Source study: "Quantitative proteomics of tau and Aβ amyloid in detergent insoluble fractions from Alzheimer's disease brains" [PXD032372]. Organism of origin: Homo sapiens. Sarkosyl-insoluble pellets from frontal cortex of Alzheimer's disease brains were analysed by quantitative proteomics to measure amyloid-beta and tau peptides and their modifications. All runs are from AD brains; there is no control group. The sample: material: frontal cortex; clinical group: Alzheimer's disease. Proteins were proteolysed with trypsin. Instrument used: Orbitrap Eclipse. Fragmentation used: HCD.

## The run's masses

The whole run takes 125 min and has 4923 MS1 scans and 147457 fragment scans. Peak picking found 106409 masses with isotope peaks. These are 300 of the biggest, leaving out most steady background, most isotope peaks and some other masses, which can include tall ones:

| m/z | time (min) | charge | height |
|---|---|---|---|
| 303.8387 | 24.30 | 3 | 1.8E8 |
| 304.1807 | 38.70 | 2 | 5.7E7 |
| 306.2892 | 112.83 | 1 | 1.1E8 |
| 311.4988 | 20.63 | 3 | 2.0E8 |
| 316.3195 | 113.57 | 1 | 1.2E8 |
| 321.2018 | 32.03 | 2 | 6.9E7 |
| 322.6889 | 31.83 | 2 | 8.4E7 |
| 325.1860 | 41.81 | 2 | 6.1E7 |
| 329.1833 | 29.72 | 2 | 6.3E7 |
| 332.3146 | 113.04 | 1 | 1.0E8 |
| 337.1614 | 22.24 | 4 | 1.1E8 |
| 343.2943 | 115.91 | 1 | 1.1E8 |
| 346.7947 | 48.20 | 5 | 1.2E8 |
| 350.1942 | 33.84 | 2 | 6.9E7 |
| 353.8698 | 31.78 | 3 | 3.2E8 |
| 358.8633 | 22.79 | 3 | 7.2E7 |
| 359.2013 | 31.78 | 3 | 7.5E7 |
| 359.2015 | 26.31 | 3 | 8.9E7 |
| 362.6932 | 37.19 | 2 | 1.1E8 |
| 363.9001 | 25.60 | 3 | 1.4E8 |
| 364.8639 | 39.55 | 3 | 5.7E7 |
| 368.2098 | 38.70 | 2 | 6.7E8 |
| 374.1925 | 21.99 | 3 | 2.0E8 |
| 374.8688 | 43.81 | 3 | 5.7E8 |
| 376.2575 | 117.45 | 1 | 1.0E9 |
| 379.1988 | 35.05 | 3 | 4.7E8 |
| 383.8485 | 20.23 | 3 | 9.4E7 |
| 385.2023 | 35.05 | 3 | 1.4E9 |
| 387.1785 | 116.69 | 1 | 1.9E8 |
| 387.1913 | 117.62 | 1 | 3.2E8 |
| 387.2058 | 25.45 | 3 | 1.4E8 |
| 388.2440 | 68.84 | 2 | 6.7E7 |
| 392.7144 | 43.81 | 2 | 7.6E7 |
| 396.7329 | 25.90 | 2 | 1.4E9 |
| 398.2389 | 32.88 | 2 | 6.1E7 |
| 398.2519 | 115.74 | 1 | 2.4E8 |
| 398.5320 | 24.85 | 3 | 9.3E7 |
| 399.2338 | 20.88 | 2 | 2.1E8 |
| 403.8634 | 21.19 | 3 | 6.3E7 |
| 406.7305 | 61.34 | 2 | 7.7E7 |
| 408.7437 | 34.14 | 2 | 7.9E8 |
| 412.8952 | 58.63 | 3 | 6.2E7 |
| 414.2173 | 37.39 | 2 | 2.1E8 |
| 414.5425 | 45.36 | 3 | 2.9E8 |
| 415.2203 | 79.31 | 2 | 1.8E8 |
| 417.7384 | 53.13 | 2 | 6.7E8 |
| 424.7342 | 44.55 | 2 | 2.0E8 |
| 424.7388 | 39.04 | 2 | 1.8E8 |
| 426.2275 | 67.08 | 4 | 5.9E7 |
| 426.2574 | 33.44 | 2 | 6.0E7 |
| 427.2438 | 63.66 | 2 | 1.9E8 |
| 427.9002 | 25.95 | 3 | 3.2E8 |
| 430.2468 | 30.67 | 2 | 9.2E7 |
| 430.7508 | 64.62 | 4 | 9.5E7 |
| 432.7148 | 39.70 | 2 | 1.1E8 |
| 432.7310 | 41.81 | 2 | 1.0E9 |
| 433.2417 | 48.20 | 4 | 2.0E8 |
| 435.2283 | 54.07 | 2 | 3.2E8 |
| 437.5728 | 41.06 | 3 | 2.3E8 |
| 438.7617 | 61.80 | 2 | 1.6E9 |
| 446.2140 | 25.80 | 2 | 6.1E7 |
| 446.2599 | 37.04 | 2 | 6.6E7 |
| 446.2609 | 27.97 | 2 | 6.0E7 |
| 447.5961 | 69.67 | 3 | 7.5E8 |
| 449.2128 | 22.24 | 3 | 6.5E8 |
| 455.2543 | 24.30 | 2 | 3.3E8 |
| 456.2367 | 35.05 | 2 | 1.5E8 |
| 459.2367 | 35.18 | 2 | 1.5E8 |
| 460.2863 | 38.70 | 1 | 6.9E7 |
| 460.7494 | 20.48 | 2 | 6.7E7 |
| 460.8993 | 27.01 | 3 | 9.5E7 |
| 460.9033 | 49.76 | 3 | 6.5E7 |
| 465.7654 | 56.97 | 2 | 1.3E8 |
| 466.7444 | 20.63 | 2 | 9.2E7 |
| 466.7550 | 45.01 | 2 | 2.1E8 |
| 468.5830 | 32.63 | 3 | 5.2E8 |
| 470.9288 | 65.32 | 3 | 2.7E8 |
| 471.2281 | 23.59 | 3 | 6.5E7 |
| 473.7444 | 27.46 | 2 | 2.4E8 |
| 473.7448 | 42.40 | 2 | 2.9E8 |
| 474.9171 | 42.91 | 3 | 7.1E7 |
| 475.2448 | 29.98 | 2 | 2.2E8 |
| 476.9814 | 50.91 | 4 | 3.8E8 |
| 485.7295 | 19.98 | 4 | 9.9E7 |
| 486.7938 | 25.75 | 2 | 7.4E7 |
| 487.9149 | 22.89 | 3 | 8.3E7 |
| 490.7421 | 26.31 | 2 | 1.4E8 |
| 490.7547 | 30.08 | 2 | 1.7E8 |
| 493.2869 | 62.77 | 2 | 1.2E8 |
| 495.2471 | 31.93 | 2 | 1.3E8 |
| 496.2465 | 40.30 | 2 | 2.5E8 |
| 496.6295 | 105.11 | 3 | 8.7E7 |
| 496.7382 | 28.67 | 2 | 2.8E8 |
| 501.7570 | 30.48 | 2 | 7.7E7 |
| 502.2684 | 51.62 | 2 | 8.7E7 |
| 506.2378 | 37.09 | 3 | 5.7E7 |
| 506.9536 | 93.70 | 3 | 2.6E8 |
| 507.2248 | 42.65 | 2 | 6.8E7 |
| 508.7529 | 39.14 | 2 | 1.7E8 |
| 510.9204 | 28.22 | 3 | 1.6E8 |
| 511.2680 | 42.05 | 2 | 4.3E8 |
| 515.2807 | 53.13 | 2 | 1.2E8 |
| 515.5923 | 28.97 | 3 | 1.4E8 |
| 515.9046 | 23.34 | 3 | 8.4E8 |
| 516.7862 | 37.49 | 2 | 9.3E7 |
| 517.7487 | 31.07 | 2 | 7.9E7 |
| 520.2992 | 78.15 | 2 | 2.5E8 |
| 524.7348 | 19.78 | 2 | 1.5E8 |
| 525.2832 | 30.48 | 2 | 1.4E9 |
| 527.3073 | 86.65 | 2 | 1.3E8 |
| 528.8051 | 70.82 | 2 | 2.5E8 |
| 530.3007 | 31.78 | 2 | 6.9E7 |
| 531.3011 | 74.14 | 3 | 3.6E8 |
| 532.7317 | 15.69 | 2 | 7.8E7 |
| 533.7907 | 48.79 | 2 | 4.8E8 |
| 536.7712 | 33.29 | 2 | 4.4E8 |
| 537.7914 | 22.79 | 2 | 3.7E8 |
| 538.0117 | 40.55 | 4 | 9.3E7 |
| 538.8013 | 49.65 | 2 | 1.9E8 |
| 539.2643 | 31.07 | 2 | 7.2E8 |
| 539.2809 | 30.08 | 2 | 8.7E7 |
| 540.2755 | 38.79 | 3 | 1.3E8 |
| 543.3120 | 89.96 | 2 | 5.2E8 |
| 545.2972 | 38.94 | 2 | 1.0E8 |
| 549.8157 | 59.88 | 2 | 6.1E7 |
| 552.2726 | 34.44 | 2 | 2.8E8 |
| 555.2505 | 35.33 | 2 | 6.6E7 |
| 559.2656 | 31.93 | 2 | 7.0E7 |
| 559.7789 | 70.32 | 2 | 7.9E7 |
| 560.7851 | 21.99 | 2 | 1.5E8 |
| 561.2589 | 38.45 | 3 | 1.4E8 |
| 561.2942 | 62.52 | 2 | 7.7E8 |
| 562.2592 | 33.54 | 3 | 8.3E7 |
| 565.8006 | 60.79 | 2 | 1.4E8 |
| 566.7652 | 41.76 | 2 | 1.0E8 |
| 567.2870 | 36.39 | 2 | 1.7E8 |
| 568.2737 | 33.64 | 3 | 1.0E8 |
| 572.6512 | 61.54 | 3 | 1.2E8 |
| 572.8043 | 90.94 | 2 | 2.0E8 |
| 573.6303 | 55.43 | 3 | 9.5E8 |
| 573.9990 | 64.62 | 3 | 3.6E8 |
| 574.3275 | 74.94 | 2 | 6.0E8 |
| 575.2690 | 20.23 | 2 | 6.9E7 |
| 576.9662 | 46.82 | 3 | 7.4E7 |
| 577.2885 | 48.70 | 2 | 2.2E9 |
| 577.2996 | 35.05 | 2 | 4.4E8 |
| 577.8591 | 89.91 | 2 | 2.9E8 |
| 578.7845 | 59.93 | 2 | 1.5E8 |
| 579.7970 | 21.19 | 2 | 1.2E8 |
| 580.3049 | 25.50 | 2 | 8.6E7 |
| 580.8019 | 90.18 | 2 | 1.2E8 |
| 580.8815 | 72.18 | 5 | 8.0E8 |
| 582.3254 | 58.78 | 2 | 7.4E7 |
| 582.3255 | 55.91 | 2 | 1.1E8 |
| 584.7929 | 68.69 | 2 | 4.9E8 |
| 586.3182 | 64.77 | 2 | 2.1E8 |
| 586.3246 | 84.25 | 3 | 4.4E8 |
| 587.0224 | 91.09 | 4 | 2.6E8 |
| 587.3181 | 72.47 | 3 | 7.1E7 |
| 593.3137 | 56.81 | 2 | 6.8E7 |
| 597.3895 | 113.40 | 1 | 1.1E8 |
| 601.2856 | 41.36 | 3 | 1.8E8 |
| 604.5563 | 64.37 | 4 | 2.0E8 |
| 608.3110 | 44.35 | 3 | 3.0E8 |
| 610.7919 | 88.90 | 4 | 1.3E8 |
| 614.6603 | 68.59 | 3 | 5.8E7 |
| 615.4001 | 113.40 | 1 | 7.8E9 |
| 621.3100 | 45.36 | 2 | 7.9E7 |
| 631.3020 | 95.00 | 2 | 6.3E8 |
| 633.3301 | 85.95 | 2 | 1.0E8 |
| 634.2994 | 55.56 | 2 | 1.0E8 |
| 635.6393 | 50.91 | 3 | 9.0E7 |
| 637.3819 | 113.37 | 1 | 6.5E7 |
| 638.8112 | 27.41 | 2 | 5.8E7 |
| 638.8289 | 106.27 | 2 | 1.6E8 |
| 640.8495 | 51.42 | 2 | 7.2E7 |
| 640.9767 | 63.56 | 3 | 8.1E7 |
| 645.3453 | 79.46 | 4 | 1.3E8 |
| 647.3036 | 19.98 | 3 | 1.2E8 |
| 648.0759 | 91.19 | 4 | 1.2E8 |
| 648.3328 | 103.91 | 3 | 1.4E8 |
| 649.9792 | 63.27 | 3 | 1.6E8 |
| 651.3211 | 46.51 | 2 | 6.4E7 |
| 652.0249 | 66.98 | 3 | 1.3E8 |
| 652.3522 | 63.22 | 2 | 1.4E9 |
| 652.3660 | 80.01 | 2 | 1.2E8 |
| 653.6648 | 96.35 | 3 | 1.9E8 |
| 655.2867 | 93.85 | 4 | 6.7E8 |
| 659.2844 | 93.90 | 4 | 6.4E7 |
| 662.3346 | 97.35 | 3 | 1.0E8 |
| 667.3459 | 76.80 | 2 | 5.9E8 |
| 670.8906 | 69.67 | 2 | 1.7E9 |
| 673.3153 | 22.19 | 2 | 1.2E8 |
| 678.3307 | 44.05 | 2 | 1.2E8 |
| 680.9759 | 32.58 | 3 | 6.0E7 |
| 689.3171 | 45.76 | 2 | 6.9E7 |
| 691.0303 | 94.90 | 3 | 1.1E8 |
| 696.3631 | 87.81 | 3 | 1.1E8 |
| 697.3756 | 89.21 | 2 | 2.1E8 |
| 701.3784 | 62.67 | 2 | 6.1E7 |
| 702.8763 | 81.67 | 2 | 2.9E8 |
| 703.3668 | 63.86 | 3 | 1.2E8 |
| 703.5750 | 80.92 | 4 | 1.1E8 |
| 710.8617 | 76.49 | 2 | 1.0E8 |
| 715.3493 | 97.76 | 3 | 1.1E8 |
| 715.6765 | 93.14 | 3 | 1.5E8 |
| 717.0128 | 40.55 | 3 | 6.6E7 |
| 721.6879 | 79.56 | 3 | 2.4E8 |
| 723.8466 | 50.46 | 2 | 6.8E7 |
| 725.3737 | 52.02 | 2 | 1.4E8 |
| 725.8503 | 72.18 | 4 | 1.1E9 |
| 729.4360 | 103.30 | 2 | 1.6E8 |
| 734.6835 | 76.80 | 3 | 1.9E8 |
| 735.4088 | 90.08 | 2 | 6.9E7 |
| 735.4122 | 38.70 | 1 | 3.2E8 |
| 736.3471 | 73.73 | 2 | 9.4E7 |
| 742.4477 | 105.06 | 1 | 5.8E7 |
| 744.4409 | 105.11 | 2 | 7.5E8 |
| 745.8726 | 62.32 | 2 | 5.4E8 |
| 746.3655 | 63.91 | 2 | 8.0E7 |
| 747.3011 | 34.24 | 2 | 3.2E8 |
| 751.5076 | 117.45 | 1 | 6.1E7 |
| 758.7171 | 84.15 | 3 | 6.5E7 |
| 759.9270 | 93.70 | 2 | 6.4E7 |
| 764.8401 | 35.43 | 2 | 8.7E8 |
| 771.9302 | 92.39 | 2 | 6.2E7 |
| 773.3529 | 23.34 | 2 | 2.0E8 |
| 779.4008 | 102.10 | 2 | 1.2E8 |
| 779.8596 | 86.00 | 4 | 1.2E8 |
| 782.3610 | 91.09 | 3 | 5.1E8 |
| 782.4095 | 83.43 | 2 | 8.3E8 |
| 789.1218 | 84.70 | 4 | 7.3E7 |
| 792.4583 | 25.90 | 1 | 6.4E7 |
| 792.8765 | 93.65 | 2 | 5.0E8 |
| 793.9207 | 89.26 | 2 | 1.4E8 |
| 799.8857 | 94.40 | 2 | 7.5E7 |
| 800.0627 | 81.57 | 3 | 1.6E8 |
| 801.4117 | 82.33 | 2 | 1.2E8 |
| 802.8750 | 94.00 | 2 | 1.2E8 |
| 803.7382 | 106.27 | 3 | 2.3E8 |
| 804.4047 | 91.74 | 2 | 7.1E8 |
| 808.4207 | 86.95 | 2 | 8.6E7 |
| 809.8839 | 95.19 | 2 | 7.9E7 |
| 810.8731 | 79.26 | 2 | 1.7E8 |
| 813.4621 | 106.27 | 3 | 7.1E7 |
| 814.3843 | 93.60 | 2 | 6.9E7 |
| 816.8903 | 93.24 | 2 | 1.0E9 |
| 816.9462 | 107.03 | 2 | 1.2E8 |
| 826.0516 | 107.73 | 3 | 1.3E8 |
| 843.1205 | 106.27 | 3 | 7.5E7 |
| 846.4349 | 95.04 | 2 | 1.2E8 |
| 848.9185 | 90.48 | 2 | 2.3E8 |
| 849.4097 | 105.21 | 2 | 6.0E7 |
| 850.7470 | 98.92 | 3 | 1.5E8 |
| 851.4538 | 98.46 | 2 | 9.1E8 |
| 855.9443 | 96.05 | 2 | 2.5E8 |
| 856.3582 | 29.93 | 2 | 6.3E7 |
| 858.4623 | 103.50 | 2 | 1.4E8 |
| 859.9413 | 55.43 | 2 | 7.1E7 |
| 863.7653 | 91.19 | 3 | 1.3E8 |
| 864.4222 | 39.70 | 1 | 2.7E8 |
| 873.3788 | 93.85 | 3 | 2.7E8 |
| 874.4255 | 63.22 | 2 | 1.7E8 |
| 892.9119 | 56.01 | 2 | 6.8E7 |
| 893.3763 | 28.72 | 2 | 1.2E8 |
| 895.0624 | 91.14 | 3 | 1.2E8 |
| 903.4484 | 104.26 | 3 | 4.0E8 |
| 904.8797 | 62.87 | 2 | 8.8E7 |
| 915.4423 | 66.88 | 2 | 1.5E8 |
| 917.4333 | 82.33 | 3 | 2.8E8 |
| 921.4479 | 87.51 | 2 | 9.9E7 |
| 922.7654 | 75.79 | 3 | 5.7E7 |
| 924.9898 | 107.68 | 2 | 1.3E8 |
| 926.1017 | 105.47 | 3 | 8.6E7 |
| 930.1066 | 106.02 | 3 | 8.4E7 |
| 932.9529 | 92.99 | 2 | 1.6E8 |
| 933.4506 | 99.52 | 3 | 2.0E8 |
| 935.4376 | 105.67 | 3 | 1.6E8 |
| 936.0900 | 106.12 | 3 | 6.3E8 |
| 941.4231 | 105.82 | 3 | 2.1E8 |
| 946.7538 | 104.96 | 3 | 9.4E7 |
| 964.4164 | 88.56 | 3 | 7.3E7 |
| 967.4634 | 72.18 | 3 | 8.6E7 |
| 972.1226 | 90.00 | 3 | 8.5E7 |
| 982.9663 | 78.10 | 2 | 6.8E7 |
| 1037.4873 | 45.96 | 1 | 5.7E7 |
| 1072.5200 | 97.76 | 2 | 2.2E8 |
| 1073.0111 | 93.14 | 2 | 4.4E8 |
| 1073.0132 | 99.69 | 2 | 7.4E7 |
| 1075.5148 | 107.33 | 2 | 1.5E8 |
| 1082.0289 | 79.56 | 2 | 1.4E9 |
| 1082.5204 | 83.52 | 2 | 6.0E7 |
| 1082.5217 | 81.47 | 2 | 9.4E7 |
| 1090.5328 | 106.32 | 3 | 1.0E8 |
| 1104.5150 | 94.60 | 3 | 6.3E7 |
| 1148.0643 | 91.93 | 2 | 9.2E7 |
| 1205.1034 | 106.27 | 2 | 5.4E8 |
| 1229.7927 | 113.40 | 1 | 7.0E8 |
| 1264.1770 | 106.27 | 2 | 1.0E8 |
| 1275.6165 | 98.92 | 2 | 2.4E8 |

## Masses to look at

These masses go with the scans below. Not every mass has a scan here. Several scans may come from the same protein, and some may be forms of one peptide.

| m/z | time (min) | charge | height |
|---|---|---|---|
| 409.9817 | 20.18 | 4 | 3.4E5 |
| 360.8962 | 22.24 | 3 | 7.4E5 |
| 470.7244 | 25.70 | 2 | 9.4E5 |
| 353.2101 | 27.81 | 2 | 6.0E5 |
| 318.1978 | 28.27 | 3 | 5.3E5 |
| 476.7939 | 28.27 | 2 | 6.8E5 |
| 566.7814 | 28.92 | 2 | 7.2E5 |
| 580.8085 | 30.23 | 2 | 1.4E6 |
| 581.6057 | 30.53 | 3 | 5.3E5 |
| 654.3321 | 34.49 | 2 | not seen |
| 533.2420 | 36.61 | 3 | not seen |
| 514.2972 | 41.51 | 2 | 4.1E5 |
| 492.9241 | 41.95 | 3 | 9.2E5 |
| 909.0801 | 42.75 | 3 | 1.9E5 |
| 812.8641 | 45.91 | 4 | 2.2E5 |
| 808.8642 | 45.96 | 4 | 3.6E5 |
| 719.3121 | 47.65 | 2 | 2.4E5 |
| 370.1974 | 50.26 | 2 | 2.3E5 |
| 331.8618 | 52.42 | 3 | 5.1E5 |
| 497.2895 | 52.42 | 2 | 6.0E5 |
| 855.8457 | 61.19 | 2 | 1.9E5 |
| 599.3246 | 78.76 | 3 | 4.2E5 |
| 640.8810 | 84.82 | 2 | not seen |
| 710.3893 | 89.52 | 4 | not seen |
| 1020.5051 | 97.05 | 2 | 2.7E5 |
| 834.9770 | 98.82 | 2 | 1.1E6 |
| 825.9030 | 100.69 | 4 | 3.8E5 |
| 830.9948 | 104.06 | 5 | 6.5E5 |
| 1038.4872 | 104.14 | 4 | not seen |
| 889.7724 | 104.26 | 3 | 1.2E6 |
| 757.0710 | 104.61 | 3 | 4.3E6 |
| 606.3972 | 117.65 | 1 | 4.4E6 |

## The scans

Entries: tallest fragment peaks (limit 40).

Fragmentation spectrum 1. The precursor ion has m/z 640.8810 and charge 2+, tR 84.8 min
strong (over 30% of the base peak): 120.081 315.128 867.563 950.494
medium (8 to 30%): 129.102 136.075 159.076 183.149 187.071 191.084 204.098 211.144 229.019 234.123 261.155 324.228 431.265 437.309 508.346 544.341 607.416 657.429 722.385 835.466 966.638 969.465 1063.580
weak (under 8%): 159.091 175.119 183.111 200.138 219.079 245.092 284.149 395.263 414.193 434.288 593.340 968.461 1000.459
ID: DAQVPIILAVNK (prob. 99%)
From: Translation initiation factor IF-2, mitochondrial (MTIF2, P46199)
Annotated peaks:
m/z 261.16: y2
m/z 431.27: y4
m/z 544.34: y5
m/z 657.43: y6
m/z 867.56: y8
m/z 434.29: y8^2+
m/z 966.64: y9
m/z 187.07: b2
m/z 315.13: b3
m/z 414.19: b4
m/z 129.10: y1-H2O
m/z 159.08: a2
m/z 183.15: int(PI-CO)
m/z 211.14: int(PI)
m/z 324.23: int(PII)
m/z 437.31: int(PIIL)
m/z 508.35: int(PIILA)
m/z 607.42: int(PIILAV)
Looks chimeric with: M(+15.99)ALDIEIAAYR/2 at m/z 641.33, with y1 175.12, b2 219.08, y5 593.34, y6 722.39, y7 835.47, y8 950.49, y9 1063.58

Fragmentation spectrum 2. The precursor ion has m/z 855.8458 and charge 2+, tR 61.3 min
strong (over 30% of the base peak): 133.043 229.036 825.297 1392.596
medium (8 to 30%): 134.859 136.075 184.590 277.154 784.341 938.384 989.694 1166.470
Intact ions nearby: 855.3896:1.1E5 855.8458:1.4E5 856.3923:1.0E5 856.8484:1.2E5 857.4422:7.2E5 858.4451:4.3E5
ID: TGC(+57.02)PEDLISC(+57.02)ADC(+57.02)GR (prob. 90%)
From: Zinc finger protein neuro-d4 (DPF1, Q92782)
Annotated peaks:
m/z 825.30: y7
m/z 938.38: y8
m/z 1166.47: y10
m/z 1392.60: y12
m/z 133.04: Imm-C(cam)

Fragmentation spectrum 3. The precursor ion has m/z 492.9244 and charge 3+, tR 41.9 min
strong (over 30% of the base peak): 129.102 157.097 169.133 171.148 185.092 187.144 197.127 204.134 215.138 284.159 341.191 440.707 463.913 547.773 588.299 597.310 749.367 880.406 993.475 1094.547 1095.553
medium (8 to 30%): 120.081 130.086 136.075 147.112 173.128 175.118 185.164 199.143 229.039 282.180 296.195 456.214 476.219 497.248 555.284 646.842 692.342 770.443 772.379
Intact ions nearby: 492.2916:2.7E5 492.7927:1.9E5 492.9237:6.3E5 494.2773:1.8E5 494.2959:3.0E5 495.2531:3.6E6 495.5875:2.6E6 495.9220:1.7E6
ID: SPVVTIMGHVDHGK (prob. 99%)
From: Translation initiation factor IF-2, mitochondrial (MTIF2, P46199)
Annotated peaks:
m/z 147.11: y1
m/z 204.13: y2
m/z 341.19: y3
m/z 456.21: y4
m/z 555.28: y5
m/z 692.34: y6
m/z 749.37: y7
m/z 880.41: y8
m/z 440.71: y8^2+
m/z 497.25: y9^2+
m/z 1094.55: y10
m/z 547.77: y10^2+
m/z 597.31: y11^2+
m/z 646.84: y12^2+
m/z 463.91: y13^3+
m/z 185.09: b2
m/z 284.16: b3
m/z 129.10: y1-H2O
m/z 130.09: y1-NH3
m/z 588.30: y11-H2O^2+
m/z 157.10: a2
m/z 169.13: int(PV-CO)
m/z 171.15: int(VV-CO)
m/z 187.14: int(TI-CO)
m/z 197.13: int(PV)
m/z 199.14: int(VV)
m/z 215.14: int(TI)
m/z 296.20: int(PVV)
m/z 1095.55: y10 13C

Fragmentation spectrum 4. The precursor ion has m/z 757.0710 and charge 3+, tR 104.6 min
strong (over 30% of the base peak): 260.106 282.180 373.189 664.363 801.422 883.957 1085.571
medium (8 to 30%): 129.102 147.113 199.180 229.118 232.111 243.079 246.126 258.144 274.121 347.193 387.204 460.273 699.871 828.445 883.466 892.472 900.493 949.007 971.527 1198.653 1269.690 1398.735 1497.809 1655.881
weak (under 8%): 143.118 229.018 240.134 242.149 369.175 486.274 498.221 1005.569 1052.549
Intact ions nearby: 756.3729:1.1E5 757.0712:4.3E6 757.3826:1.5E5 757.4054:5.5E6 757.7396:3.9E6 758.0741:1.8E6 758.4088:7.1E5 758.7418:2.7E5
ID: VC(+57.02)LIQGTVEALNAVHGFIAEK (prob. 99%)
From: RNA-binding protein Nova-1 (NOVA1, P51513)
Annotated peaks:
m/z 147.11: y1
m/z 347.19: y3
m/z 460.27: y4
m/z 664.36: y6
m/z 801.42: y7
m/z 900.49: y8
m/z 971.53: y9
m/z 1085.57: y10
m/z 1198.65: y11
m/z 1269.69: y12
m/z 1398.74: y13
m/z 699.87: y13^2+
m/z 1497.81: y14
m/z 1655.88: y16
m/z 828.45: y16^2+
m/z 892.47: y17^2+
m/z 949.01: y18^2+
m/z 260.11: b2
m/z 373.19: b3
m/z 486.27: b4
m/z 129.10: y1-H2O
m/z 258.14: y2-H2O
m/z 883.47: y8-NH3
m/z 883.96: y17-NH3^2+
m/z 232.11: a2
m/z 229.12: int(VE)
m/z 242.15: int(IQ)
m/z 246.13: int(C(+57.02)L-CO)
m/z 274.12: int(C(+57.02)L)
m/z 387.20: int(C(+57.02)LI)

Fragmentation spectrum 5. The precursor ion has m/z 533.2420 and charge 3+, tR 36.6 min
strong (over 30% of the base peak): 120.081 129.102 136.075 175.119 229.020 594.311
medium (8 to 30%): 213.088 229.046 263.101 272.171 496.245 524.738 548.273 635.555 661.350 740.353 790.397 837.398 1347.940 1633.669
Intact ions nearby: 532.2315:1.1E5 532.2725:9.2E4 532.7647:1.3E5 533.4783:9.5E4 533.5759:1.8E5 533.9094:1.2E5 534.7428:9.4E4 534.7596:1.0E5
ID: YGEAGEGPGWGGAHPR (prob. 90%)
From: Valine--tRNA ligase (VARS1, P26640)
Annotated peaks:
m/z 175.12: y1
m/z 272.17: y2
m/z 594.31: y6
m/z 496.25: y10^2+
m/z 136.08: Imm-Y

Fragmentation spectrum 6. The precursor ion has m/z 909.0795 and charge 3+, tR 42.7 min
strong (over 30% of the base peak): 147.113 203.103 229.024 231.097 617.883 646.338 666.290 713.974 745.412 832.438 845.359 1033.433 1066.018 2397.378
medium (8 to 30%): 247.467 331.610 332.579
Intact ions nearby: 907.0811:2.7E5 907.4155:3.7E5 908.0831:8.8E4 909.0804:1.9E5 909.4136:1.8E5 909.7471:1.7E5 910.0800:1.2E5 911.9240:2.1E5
ID: TESENQKESLSSEDNSQSVQEELK (prob. 90%)
From: Rab effector MyRIP (MYRIP, Q8NFW9)
Annotated peaks:
m/z 147.11: y1
m/z 646.34: y5
m/z 745.41: y6
m/z 832.44: y7
m/z 231.10: b2
m/z 1033.43: b9
m/z 203.10: a2

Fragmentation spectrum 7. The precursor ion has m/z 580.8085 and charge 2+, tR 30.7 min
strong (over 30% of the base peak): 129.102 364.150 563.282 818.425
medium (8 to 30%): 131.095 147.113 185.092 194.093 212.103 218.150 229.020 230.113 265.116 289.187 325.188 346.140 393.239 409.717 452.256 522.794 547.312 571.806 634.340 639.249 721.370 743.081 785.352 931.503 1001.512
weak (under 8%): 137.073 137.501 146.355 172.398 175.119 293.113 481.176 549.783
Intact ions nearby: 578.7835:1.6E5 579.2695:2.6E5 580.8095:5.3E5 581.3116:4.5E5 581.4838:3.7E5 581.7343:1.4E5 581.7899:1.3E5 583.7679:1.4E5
ID: QTLPSSPTTTK (prob. 99%)
From: RNA-binding protein Nova-1 (NOVA1, P51513)
Annotated peaks:
m/z 147.11: y1
m/z 547.31: y5
m/z 634.34: y6
m/z 721.37: y7
m/z 818.43: y8
m/z 409.72: y8^2+
m/z 931.50: y9
m/z 230.11: b2
m/z 129.10: y1-H2O
m/z 212.10: b2-H2O
m/z 325.19: b3-H2O
m/z 571.81: prec-H2O^2+
m/z 185.09: int(PS)

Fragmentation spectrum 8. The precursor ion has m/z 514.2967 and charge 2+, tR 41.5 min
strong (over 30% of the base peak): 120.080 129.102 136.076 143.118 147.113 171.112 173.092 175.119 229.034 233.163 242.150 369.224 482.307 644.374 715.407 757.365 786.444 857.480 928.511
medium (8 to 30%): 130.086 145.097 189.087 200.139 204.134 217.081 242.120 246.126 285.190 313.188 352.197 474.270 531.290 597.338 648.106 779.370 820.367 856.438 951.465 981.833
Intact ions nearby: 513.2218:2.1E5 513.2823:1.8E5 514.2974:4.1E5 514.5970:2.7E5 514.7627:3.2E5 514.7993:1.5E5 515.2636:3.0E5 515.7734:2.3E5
ID: VAAAAGLAVER (prob. 99%)
From: Isoform 2 of Synaptotagmin-7 (SYT7, O43581-2) (or a close relative)
Annotated peaks:
m/z 175.12: y1
m/z 474.27: y4
m/z 644.37: y6
m/z 715.41: y7
m/z 786.44: y8
m/z 857.48: y9
m/z 928.51: y10
m/z 171.11: b2
m/z 242.15: b3
m/z 313.19: b4
m/z 143.12: a2
m/z 285.19: a4
Looks chimeric with: TAVC(+57.02)DIPPR/2 at m/z 514.76, with b2 173.09, y3 369.22, y4 482.31, y6 757.37, y7 856.44

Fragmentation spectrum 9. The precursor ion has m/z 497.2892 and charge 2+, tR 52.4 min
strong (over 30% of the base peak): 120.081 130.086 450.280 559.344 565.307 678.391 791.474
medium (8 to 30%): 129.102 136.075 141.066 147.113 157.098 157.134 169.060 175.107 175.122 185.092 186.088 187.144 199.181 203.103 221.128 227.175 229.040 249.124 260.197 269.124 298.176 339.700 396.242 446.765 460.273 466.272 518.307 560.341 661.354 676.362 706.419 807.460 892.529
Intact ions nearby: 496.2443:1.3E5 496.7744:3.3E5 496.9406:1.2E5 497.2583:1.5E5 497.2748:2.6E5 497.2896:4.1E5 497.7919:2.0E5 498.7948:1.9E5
ID: TTLLDKFR (prob. 99%)
From: Translation initiation factor IF-2, mitochondrial (MTIF2, P46199)
Annotated peaks:
m/z 175.12: y1
m/z 450.28: y3
m/z 565.31: y4
m/z 678.39: y5
m/z 339.70: y5^2+
m/z 791.47: y6
m/z 396.24: y6^2+
m/z 892.53: y7
m/z 446.77: y7^2+
m/z 203.10: b2
m/z 185.09: b2-H2O
m/z 298.18: b3-H2O
m/z 175.11: a2
m/z 199.18: int(LL-CO)
m/z 227.18: int(LL)
m/z 120.08: Imm-F

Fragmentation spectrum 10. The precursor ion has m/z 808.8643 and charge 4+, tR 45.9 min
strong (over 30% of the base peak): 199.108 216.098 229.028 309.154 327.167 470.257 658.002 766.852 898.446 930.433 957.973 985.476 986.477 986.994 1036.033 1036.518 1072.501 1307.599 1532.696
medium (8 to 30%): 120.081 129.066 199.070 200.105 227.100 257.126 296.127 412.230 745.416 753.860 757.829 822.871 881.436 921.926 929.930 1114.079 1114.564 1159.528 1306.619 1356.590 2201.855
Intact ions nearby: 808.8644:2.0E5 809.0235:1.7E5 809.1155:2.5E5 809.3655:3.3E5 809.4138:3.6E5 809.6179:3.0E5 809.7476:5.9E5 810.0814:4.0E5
ID: TNSDSALHQSTMTPTQPESFSSGSQDVHQK (prob. 90%)
From: CREB-regulated transcription coactivator 1 (CRTC1, Q6UUV9)
Annotated peaks:
m/z 412.23: y3
m/z 898.45: y8
m/z 985.48: y9
m/z 1072.50: y10
m/z 1306.62: y12
m/z 1532.70: y14
m/z 766.85: y14^2+
m/z 929.93: y17^2+
m/z 216.10: b2
m/z 199.07: b2-NH3
m/z 1356.59: b13-H2O
m/z 309.15: int(PTQ-H2O)
m/z 327.17: int(PTQ)
m/z 120.08: Imm-F
m/z 930.43: y17^2+ 13C

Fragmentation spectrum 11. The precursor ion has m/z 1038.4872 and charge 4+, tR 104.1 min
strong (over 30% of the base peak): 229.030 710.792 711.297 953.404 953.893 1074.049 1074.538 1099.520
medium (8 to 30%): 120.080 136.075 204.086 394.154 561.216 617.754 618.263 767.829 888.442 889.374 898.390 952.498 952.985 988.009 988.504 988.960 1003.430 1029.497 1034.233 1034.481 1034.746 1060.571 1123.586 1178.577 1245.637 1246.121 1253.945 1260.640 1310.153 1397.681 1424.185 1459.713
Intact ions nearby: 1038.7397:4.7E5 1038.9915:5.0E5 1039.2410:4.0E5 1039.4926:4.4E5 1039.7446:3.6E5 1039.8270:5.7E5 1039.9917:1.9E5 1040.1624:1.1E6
ID: C(+39.99)IHSGTDETHLADLEDQVATAAAQVHHAELQISDIESR (prob. 35%)
From: Rab effector MyRIP (MYRIP, Q8NFW9), if the peptide is right
Annotated peaks:
m/z 1060.57: y9
m/z 1260.64: y11
m/z 1397.68: y12
m/z 952.50: y17^2+
m/z 988.01: y18^2+
m/z 1074.05: y20^2+
m/z 1123.59: y21^2+
m/z 394.15: b3
m/z 561.22: b10^2+
m/z 617.75: b11^2+
m/z 710.79: b13^2+
m/z 889.37: b16^2+
m/z 953.40: b17^2+
m/z 1034.23: prec-NH3^4+
m/z 711.30: b13^2+ 13C
m/z 988.50: y18^2+ 13C
m/z 1034.48: prec-NH3^4+ 13C

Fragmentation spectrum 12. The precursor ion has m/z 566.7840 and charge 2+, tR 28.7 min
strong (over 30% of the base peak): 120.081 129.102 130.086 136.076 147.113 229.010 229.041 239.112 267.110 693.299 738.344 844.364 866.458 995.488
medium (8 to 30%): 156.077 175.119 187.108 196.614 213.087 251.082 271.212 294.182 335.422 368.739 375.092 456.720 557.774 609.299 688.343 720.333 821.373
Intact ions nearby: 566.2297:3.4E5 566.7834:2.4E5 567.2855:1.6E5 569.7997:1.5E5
ID: HEQTLETFK (prob. 99%)
From: FYVE, RhoGEF and PH domain-containing protein 1 (FGD1, P98174)
Annotated peaks:
m/z 147.11: y1
m/z 294.18: y2
m/z 866.46: y7
m/z 995.49: y8
m/z 267.11: b2
m/z 609.30: b5
m/z 738.34: b6
m/z 129.10: y1-H2O
m/z 130.09: y1-NH3
m/z 720.33: b6-H2O
m/z 821.37: b7-H2O
m/z 239.11: a2
m/z 557.77: prec-H2O^2+
m/z 120.08: Imm-F

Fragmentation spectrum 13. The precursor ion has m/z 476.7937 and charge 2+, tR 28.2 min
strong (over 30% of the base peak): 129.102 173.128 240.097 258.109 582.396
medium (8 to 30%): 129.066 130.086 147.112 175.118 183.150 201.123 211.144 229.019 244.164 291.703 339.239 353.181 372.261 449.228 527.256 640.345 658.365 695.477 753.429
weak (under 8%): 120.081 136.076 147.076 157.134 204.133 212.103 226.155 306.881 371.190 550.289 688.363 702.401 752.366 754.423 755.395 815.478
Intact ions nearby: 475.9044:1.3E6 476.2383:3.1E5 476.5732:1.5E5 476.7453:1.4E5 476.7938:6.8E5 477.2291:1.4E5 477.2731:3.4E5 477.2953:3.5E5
ID: EQIPLKPK (prob. 99%)
From: Translation initiation factor IF-2, mitochondrial (MTIF2, P46199)
Annotated peaks:
m/z 147.11: y1
m/z 244.16: y2
m/z 372.26: y3
m/z 582.40: y5
m/z 291.70: y5^2+
m/z 695.48: y6
m/z 258.11: b2
m/z 371.19: b3
m/z 129.10: y1-H2O
m/z 130.09: y1-NH3
m/z 226.16: y2-H2O
m/z 240.10: b2-H2O
m/z 353.18: b3-H2O
m/z 183.15: int(IP-CO)
m/z 211.14: int(IP)
m/z 339.24: int(PLK)

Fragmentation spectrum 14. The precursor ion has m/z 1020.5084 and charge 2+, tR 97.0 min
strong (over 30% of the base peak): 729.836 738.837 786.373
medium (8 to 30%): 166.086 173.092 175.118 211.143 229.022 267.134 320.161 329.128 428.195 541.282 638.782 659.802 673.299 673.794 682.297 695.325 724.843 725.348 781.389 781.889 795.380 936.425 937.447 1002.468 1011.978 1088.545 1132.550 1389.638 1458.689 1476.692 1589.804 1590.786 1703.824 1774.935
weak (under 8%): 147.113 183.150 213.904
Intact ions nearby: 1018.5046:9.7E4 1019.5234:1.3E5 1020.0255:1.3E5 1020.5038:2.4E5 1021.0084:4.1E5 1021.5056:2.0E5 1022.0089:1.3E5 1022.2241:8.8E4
ID: LPC(+57.02)AVEEHPVGEASILATF (prob. 99%)
From: Translation initiation factor IF-2, mitochondrial (MTIF2, P46199)
Annotated peaks:
m/z 166.09: y1
m/z 267.13: y2
m/z 211.14: b2
m/z 541.28: b5
m/z 936.43: b8
m/z 1132.55: b10
m/z 659.80: b12^2+
m/z 1389.64: b13
m/z 695.33: b13^2+
m/z 1476.69: b14
m/z 738.84: b14^2+
m/z 795.38: b15^2+
m/z 320.16: y3-H2O
m/z 1458.69: b14-H2O
m/z 729.84: b14-H2O^2+
m/z 786.37: b15-H2O^2+
m/z 183.15: a2
m/z 1011.98: prec-NH3^2+
m/z 173.09: int(AT)
m/z 329.13: int(PC(+57.02)A)
m/z 428.20: int(PC(+57.02)AV)

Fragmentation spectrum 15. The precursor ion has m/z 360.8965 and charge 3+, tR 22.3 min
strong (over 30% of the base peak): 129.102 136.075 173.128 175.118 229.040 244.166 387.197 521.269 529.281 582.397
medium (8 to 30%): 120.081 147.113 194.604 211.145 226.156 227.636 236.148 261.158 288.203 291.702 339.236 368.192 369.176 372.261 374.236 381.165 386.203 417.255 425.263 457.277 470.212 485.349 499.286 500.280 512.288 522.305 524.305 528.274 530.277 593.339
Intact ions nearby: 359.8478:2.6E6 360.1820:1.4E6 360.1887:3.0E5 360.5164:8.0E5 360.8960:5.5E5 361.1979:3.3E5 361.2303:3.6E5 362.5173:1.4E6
Relative to scan 13, this peptide measures about 128.09 Da heavier. Recurring here: that scan's y1, y2, y3, y5 and y5^2+. Moved by the same mass: that scan's b2 to 386.20 (b3 here), b3 to 499.29 (b4 here).
ID: KEQIPLKPK (prob. 99%)
From: Translation initiation factor IF-2, mitochondrial (MTIF2, P46199)
Annotated peaks:
m/z 147.11: y1
m/z 244.17: y2
m/z 372.26: y3
m/z 485.35: y4
m/z 582.40: y5
m/z 291.70: y5^2+
m/z 386.20: b3
m/z 499.29: b4
m/z 129.10: y1-H2O
m/z 226.16: y2-H2O
m/z 368.19: b3-H2O
m/z 369.18: b3-NH3
m/z 339.24: int(PLK)

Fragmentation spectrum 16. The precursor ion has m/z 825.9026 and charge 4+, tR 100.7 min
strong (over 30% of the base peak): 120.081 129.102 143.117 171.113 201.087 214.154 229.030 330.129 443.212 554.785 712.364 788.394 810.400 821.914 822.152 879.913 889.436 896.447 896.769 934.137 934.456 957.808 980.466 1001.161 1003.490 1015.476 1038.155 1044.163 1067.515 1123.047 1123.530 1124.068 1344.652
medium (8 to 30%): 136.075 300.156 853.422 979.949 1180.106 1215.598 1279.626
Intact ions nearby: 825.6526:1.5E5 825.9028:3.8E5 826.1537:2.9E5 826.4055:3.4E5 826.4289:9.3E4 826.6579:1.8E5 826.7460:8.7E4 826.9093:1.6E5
ID: VAEEAIEEAISKAEAYGDSLDKQNEASYLR with an M+1 precursor (prob. 99%)
From: Rab effector MyRIP (MYRIP, Q8NFW9)
Annotated peaks:
m/z 980.47: y8
m/z 554.79: y9^2+
m/z 712.36: y12^2+
m/z 879.91: y15^2+
m/z 979.95: y17^2+
m/z 1015.48: y18^2+
m/z 1123.05: y20^2+
m/z 810.40: y22^3+
m/z 1279.63: y23^2+
m/z 853.42: y23^3+
m/z 896.45: y24^3+
m/z 934.14: y25^3+
m/z 957.81: y26^3+
m/z 1067.52: y29^3+
m/z 171.11: b2
m/z 300.16: b3
m/z 1215.60: b23-H2O^2+
m/z 143.12: a2
m/z 201.09: int(AE)
m/z 330.13: int(AEE)
m/z 443.21: int(EEAI)
m/z 136.08: Imm-Y

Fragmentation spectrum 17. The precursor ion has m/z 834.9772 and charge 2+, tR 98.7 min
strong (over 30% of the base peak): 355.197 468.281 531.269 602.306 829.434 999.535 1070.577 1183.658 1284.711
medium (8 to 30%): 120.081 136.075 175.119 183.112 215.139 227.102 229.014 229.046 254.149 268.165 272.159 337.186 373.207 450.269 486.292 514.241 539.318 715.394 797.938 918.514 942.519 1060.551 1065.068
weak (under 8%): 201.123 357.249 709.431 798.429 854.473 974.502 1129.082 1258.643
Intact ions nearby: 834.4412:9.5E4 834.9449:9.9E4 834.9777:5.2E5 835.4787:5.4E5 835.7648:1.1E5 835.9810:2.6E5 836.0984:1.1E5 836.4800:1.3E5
ID: ISALTIAGLNIAPC(+57.02)VR (prob. 99%)
From: Rab effector MyRIP (MYRIP, Q8NFW9)
Annotated peaks:
m/z 175.12: y1
m/z 531.27: y4
m/z 602.31: y5
m/z 715.39: y6
m/z 829.43: y7
m/z 942.52: y8
m/z 999.54: y9
m/z 1070.58: y10
m/z 1183.66: y11
m/z 1284.71: y12
m/z 201.12: b2
m/z 272.16: b3
m/z 486.29: b5
m/z 514.24: y4-NH3
m/z 183.11: b2-H2O
m/z 254.15: b3-H2O
m/z 468.28: b5-H2O
m/z 709.43: b8-H2O
m/z 215.14: int(LT)
m/z 373.21: int(SALT)

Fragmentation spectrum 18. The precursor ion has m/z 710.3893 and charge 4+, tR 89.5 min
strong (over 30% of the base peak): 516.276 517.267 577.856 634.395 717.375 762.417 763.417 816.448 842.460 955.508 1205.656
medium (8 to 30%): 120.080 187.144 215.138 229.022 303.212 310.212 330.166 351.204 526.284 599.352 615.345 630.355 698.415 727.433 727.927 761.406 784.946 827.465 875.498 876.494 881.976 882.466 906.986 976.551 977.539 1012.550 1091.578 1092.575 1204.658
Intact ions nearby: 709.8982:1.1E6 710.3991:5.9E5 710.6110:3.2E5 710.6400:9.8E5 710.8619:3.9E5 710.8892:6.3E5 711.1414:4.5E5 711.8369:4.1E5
ID: KTQVAAVETGGITQHIGAFLVSLPSGEK (prob. 90%)
From: Translation initiation factor IF-2, mitochondrial (MTIF2, P46199)
Annotated peaks:
m/z 517.27: y5
m/z 630.36: y6
m/z 717.38: y7
m/z 816.45: y8
m/z 1204.66: y12
m/z 842.46: y16^2+
m/z 599.35: b6
m/z 698.42: b7
m/z 827.47: b8
m/z 761.41: b15^2+
m/z 881.98: b18^2+
m/z 955.51: b19^2+
m/z 330.17: int(VET)
m/z 120.08: Imm-F
Looks chimeric with: LTLDTIFVPNTGK/2 at m/z 709.90, with b2 215.14, y5 516.28, y6 615.35, y7 762.42, y8 875.50, y9 976.55, y10 1091.58

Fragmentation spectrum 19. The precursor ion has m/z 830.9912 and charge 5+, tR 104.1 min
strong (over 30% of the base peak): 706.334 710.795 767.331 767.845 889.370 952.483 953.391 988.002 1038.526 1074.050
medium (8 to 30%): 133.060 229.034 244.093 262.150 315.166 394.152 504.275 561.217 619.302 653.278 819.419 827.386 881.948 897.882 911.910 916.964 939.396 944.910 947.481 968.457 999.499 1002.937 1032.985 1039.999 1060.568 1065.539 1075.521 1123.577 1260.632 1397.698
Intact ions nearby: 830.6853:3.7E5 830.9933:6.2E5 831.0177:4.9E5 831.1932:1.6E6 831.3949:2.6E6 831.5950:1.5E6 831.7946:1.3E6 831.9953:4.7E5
ID: C(+39.99)IHSGTDETHLADLEDQVATAAAQVHHAELQISDIESR (prob. 70%)
From: Rab effector MyRIP (MYRIP, Q8NFW9), if the peptide is right
Annotated peaks:
m/z 262.15: y2
m/z 504.28: y4
m/z 619.30: y5
m/z 706.33: y6
m/z 819.42: y7
m/z 947.48: y8
m/z 1060.57: y9
m/z 1260.63: y11
m/z 1397.70: y12
m/z 916.96: y16^2+
m/z 952.48: y17^2+
m/z 988.00: y18^2+
m/z 1038.53: y19^2+
m/z 1074.05: y20^2+
m/z 1123.58: y21^2+
m/z 394.15: b3
m/z 561.22: b10^2+
m/z 653.28: b12^2+
m/z 710.80: b13^2+
m/z 767.33: b14^2+
m/z 889.37: b16^2+
m/z 953.39: b17^2+
m/z 1002.94: b18^2+
m/z 1065.54: y20-NH3^2+
m/z 827.39: prec-H2O^5+
m/z 244.09: int(DQ)
m/z 315.17: int(ATAA)

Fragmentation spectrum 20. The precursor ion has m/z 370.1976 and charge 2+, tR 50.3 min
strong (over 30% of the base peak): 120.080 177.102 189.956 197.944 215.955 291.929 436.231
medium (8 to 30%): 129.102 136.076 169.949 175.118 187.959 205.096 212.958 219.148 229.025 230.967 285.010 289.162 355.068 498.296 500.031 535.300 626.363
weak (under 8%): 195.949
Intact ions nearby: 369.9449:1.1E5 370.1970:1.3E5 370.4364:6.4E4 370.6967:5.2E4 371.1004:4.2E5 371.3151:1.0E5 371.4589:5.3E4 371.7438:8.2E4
ID: GFVFGGR (prob. 98%)
From: Kelch domain-containing protein 2 (KLHDC2, Q9Y2U9)
Annotated peaks:
m/z 175.12: y1
m/z 289.16: y3
m/z 436.23: y4
m/z 535.30: y5
m/z 205.10: b2
m/z 177.10: a2
m/z 120.08: Imm-F

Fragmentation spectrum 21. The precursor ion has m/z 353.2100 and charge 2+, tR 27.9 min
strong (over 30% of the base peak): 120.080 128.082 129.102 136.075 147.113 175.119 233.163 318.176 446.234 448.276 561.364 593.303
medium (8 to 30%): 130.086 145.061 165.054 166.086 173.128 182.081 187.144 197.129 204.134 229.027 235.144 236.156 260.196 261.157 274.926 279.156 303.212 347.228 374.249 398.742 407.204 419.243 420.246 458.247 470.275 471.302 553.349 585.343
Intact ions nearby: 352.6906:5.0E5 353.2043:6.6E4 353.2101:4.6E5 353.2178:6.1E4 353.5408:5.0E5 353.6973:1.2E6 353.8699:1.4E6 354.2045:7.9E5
ID: GSLTSLK (prob. 98%)
From: Translation initiation factor IF-2, mitochondrial (MTIF2, P46199) (or a close relative)
Annotated peaks:
m/z 147.11: y1
m/z 260.20: y2
m/z 347.23: y3
m/z 448.28: y4
m/z 561.36: y5
m/z 145.06: b2
m/z 129.10: y1-H2O
m/z 130.09: y1-NH3

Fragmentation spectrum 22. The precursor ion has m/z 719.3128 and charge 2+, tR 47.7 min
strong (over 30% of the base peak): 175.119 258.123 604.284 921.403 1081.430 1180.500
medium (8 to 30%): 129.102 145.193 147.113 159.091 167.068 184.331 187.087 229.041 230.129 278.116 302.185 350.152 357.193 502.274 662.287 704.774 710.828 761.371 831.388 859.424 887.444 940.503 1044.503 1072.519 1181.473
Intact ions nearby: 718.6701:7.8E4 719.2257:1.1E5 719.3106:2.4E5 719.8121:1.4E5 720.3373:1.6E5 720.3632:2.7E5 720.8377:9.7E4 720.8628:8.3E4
ID: AWVC(+57.02)C(+57.02)VC(+57.02)QQAR (prob. 99%)
From: Rab effector MyRIP (MYRIP, Q8NFW9)
Annotated peaks:
m/z 175.12: y1
m/z 502.27: y4
m/z 761.37: y6
m/z 921.40: y7
m/z 1081.43: y8
m/z 1180.50: y9
m/z 258.12: b2
m/z 357.19: b3
m/z 230.13: a2
m/z 159.09: Imm-W

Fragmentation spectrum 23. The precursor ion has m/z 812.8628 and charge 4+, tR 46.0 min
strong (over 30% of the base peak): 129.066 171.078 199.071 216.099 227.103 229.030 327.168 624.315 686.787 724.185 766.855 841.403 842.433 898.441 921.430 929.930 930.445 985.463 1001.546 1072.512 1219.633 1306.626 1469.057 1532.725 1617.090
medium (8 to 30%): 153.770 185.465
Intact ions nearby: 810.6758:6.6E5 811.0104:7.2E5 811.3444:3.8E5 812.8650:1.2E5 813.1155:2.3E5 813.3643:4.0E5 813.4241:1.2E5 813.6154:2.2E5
Against scan 10, the neutral mass is about 15.99 Da heavier. The peaks in common include scan 10's b2, y8, y9, y10, y12, y14, y14^2+ and y17^2+.
ID: TNSDSALHQSTM(+15.99)TPTQPESFSSGSQDVHQK (prob. 90%)
From: CREB-regulated transcription coactivator 1 (CRTC1, Q6UUV9)
Annotated peaks:
m/z 841.40: y7
m/z 898.44: y8
m/z 985.46: y9
m/z 1072.51: y10
m/z 1306.63: y12
m/z 1532.73: y14
m/z 766.86: y14^2+
m/z 929.93: y17^2+
m/z 216.10: b2
m/z 921.43: y17-NH3^2+
m/z 199.07: b2-NH3
m/z 686.79: b13-H2O^2+
m/z 227.10: int(PE)
m/z 327.17: int(PTQ)

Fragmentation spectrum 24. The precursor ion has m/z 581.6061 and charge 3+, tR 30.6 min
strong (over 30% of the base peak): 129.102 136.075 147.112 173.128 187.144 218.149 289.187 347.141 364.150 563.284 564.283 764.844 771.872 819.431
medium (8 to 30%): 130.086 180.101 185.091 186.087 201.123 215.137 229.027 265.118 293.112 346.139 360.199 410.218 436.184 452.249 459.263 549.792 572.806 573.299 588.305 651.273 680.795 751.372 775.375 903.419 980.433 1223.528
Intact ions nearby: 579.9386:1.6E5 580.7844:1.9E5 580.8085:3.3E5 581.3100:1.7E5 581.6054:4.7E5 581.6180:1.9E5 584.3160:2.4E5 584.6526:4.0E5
ID: ITPAHDQNDYEVGQR (prob. 99%)
From: Valine--tRNA ligase (VARS1, P26640)
Annotated peaks:
m/z 360.20: y3
m/z 459.26: y4
m/z 588.31: y5
m/z 751.37: y6
m/z 980.43: y8
m/z 1223.53: y10
m/z 680.80: y11^2+
m/z 764.84: y13^2+
m/z 215.14: b2
m/z 187.14: a2
m/z 136.08: Imm-Y

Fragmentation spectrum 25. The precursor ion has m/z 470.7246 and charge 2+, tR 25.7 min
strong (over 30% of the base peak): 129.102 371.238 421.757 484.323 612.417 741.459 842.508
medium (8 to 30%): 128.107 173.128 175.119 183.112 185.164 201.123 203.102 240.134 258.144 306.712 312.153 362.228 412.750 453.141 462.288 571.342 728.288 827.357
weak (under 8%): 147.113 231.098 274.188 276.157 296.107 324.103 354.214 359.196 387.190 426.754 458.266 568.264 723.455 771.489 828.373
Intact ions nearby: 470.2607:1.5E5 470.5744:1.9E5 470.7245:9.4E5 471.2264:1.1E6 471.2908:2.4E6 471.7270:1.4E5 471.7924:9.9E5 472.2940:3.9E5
ID: IVC(+57.02)YEEK (prob. 90%)
From: Translation initiation factor IF-2, mitochondrial (MTIF2, P46199)
Annotated peaks:
m/z 147.11: y1
m/z 276.16: y2
m/z 568.26: y4
m/z 728.29: y5
m/z 827.36: y6
m/z 129.10: y1-H2O
m/z 258.14: y2-H2O
m/z 387.19: y3-H2O
m/z 185.16: a2
Looks chimeric with: VTEKIPVR/2 at m/z 471.29, with y1 175.12, b2 201.12, y2 274.19, b4 458.27, y4 484.32, y5 612.42, y6 741.46, y7 842.51

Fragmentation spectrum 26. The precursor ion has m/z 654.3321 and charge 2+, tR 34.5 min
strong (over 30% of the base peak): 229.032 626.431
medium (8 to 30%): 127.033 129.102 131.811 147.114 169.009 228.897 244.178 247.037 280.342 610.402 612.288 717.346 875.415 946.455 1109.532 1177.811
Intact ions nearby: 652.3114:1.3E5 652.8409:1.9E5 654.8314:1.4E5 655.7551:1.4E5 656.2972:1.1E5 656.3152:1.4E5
ID: VVYASATGASEPR (prob. 90%)
From: Protein strawberry notch homolog 1 (SBNO1, A3KN83) (or a close relative)
Annotated peaks:
m/z 717.35: y7
m/z 875.42: y9
m/z 946.46: y10
m/z 1109.53: y11

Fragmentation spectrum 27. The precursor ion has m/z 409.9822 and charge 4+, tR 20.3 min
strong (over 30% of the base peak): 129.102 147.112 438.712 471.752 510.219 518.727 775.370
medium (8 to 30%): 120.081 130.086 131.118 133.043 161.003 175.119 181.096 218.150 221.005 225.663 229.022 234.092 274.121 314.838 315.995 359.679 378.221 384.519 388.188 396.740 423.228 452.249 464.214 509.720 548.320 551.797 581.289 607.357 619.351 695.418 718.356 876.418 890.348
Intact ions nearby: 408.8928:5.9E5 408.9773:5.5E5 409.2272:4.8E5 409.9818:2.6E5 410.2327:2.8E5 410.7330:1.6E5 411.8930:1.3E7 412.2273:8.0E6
ID: KRPLEAPPEAGSTKR (prob. 90%)
From: RNA-binding protein Nova-1 (NOVA1, P51513)
Annotated peaks:
m/z 175.12: y1
m/z 548.32: y5
m/z 619.35: y6
m/z 423.23: y8^2+
m/z 471.75: y9^2+
m/z 314.84: y9^3+
m/z 695.42: b6
m/z 396.74: b7^2+
m/z 607.36: b5-NH3

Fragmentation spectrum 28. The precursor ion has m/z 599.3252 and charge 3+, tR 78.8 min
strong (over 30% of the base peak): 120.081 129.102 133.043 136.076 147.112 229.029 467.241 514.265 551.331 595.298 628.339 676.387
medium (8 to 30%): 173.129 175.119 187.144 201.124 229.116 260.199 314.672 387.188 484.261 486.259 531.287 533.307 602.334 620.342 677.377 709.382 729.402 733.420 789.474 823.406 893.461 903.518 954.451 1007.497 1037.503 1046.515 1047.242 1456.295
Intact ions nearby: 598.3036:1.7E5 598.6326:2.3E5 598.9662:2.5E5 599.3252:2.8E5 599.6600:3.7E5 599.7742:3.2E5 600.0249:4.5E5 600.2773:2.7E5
ID: KFSAVSLC(+57.02)NISTEVLK (prob. 99%)
From: Rab effector MyRIP (MYRIP, Q8NFW9)
Annotated peaks:
m/z 147.11: y1
m/z 260.20: y2
m/z 676.39: y6
m/z 789.47: y7
m/z 903.52: y8
m/z 533.31: b5
m/z 620.34: b6
m/z 733.42: b7
m/z 893.46: b8
m/z 1007.50: b9
m/z 129.10: y1-H2O
m/z 1046.52: y9-NH3
m/z 602.33: b6-H2O
m/z 595.30: b11-H2O^2+
m/z 120.08: Imm-F
m/z 133.04: Imm-C(cam)

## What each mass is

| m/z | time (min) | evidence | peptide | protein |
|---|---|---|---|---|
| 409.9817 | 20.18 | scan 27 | KRPLEAPPEAGSTKR | NOVA1 |
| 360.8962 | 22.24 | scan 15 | KEQIPLKPK | MTIF2 |
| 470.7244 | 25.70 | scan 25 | IVC(+57.02)YEEK | MTIF2 |
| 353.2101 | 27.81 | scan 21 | GSLTSLK | MTIF2 (or a close relative) |
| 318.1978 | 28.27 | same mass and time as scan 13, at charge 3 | EQIPLKPK | MTIF2 |
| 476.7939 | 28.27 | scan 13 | EQIPLKPK | MTIF2 |
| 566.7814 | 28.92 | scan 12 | HEQTLETFK | FGD1 |
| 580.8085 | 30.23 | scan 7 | QTLPSSPTTTK | NOVA1 |
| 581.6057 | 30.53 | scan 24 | ITPAHDQNDYEVGQR | VARS1 |
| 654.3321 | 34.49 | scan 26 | VVYASATGASEPR | SBNO1 (or a close relative) |
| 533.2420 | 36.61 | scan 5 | YGEAGEGPGWGGAHPR | VARS1 |
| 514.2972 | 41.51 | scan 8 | VAAAAGLAVER | SYT7 (or a close relative) |
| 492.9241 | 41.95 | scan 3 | SPVVTIMGHVDHGK | MTIF2 |
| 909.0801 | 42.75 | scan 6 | TESENQKESLSSEDNSQSVQEELK | MYRIP |
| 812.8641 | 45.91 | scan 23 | TNSDSALHQSTM(+15.99)TPTQPESFSSGSQDVHQK | CRTC1 |
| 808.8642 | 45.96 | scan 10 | TNSDSALHQSTMTPTQPESFSSGSQDVHQK | CRTC1 |
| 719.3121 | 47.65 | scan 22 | AWVC(+57.02)C(+57.02)VC(+57.02)QQAR | MYRIP |
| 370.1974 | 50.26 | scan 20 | GFVFGGR | KLHDC2 |
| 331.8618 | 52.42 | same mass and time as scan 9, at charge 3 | TTLLDKFR | MTIF2 |
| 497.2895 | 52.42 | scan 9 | TTLLDKFR | MTIF2 |
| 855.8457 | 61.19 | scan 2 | TGC(+57.02)PEDLISC(+57.02)ADC(+57.02)GR | DPF1 |
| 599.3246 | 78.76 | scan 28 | KFSAVSLC(+57.02)NISTEVLK | MYRIP |
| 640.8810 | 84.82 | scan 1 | DAQVPIILAVNK | MTIF2 |
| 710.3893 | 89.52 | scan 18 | KTQVAAVETGGITQHIGAFLVSLPSGEK | MTIF2 |
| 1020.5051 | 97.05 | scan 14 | LPC(+57.02)AVEEHPVGEASILATF | MTIF2 |
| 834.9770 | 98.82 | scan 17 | ISALTIAGLNIAPC(+57.02)VR | MYRIP |
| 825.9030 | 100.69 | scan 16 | VAEEAIEEAISKAEAYGDSLDKQNEASYLR with an M+1 precursor | MYRIP |
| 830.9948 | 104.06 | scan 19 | C(+39.99)IHSGTDETHLADLEDQVATAAAQVHHAELQISDIESR (uncertain) | MYRIP, if the peptide is right |
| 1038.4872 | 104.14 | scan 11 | C(+39.99)IHSGTDETHLADLEDQVATAAAQVHHAELQISDIESR (only a guess) | MYRIP, if the peptide is right |
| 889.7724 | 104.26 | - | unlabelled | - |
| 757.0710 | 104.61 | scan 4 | VC(+57.02)LIQGTVEALNAVHGFIAEK | NOVA1 |
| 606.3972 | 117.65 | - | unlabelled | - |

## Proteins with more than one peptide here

- Scans 1, 3, 9, 13, 14, 15, 18, 21 and 25: 9 peptides of Translation initiation factor IF-2, mitochondrial (MTIF2, P46199). These scans cover residues 180-229, 278-289, 498-506, 614-632, 671-677 and 709-715 of its 727 residues. 1 of the peptides could also come from a close relative.
- Scans 4, 7 and 27: 3 peptides of RNA-binding protein Nova-1 (NOVA1, P51513). These scans cover residues 27-41, 99-119 and 149-159 of its 507 residues.
- Scans 5 and 24: 2 peptides of Valine--tRNA ligase (VARS1, P26640). These scans cover residues 24-39 and 592-606 of its 1264 residues.
- Scans 6, 16, 17, 22 and 28: 5 peptides of Rab effector MyRIP (MYRIP, Q8NFW9). These scans cover residues 101-111, 197-226, 611-634, 636-651 and 762-777 of its 859 residues. Scans 11 and 19 may belong here too.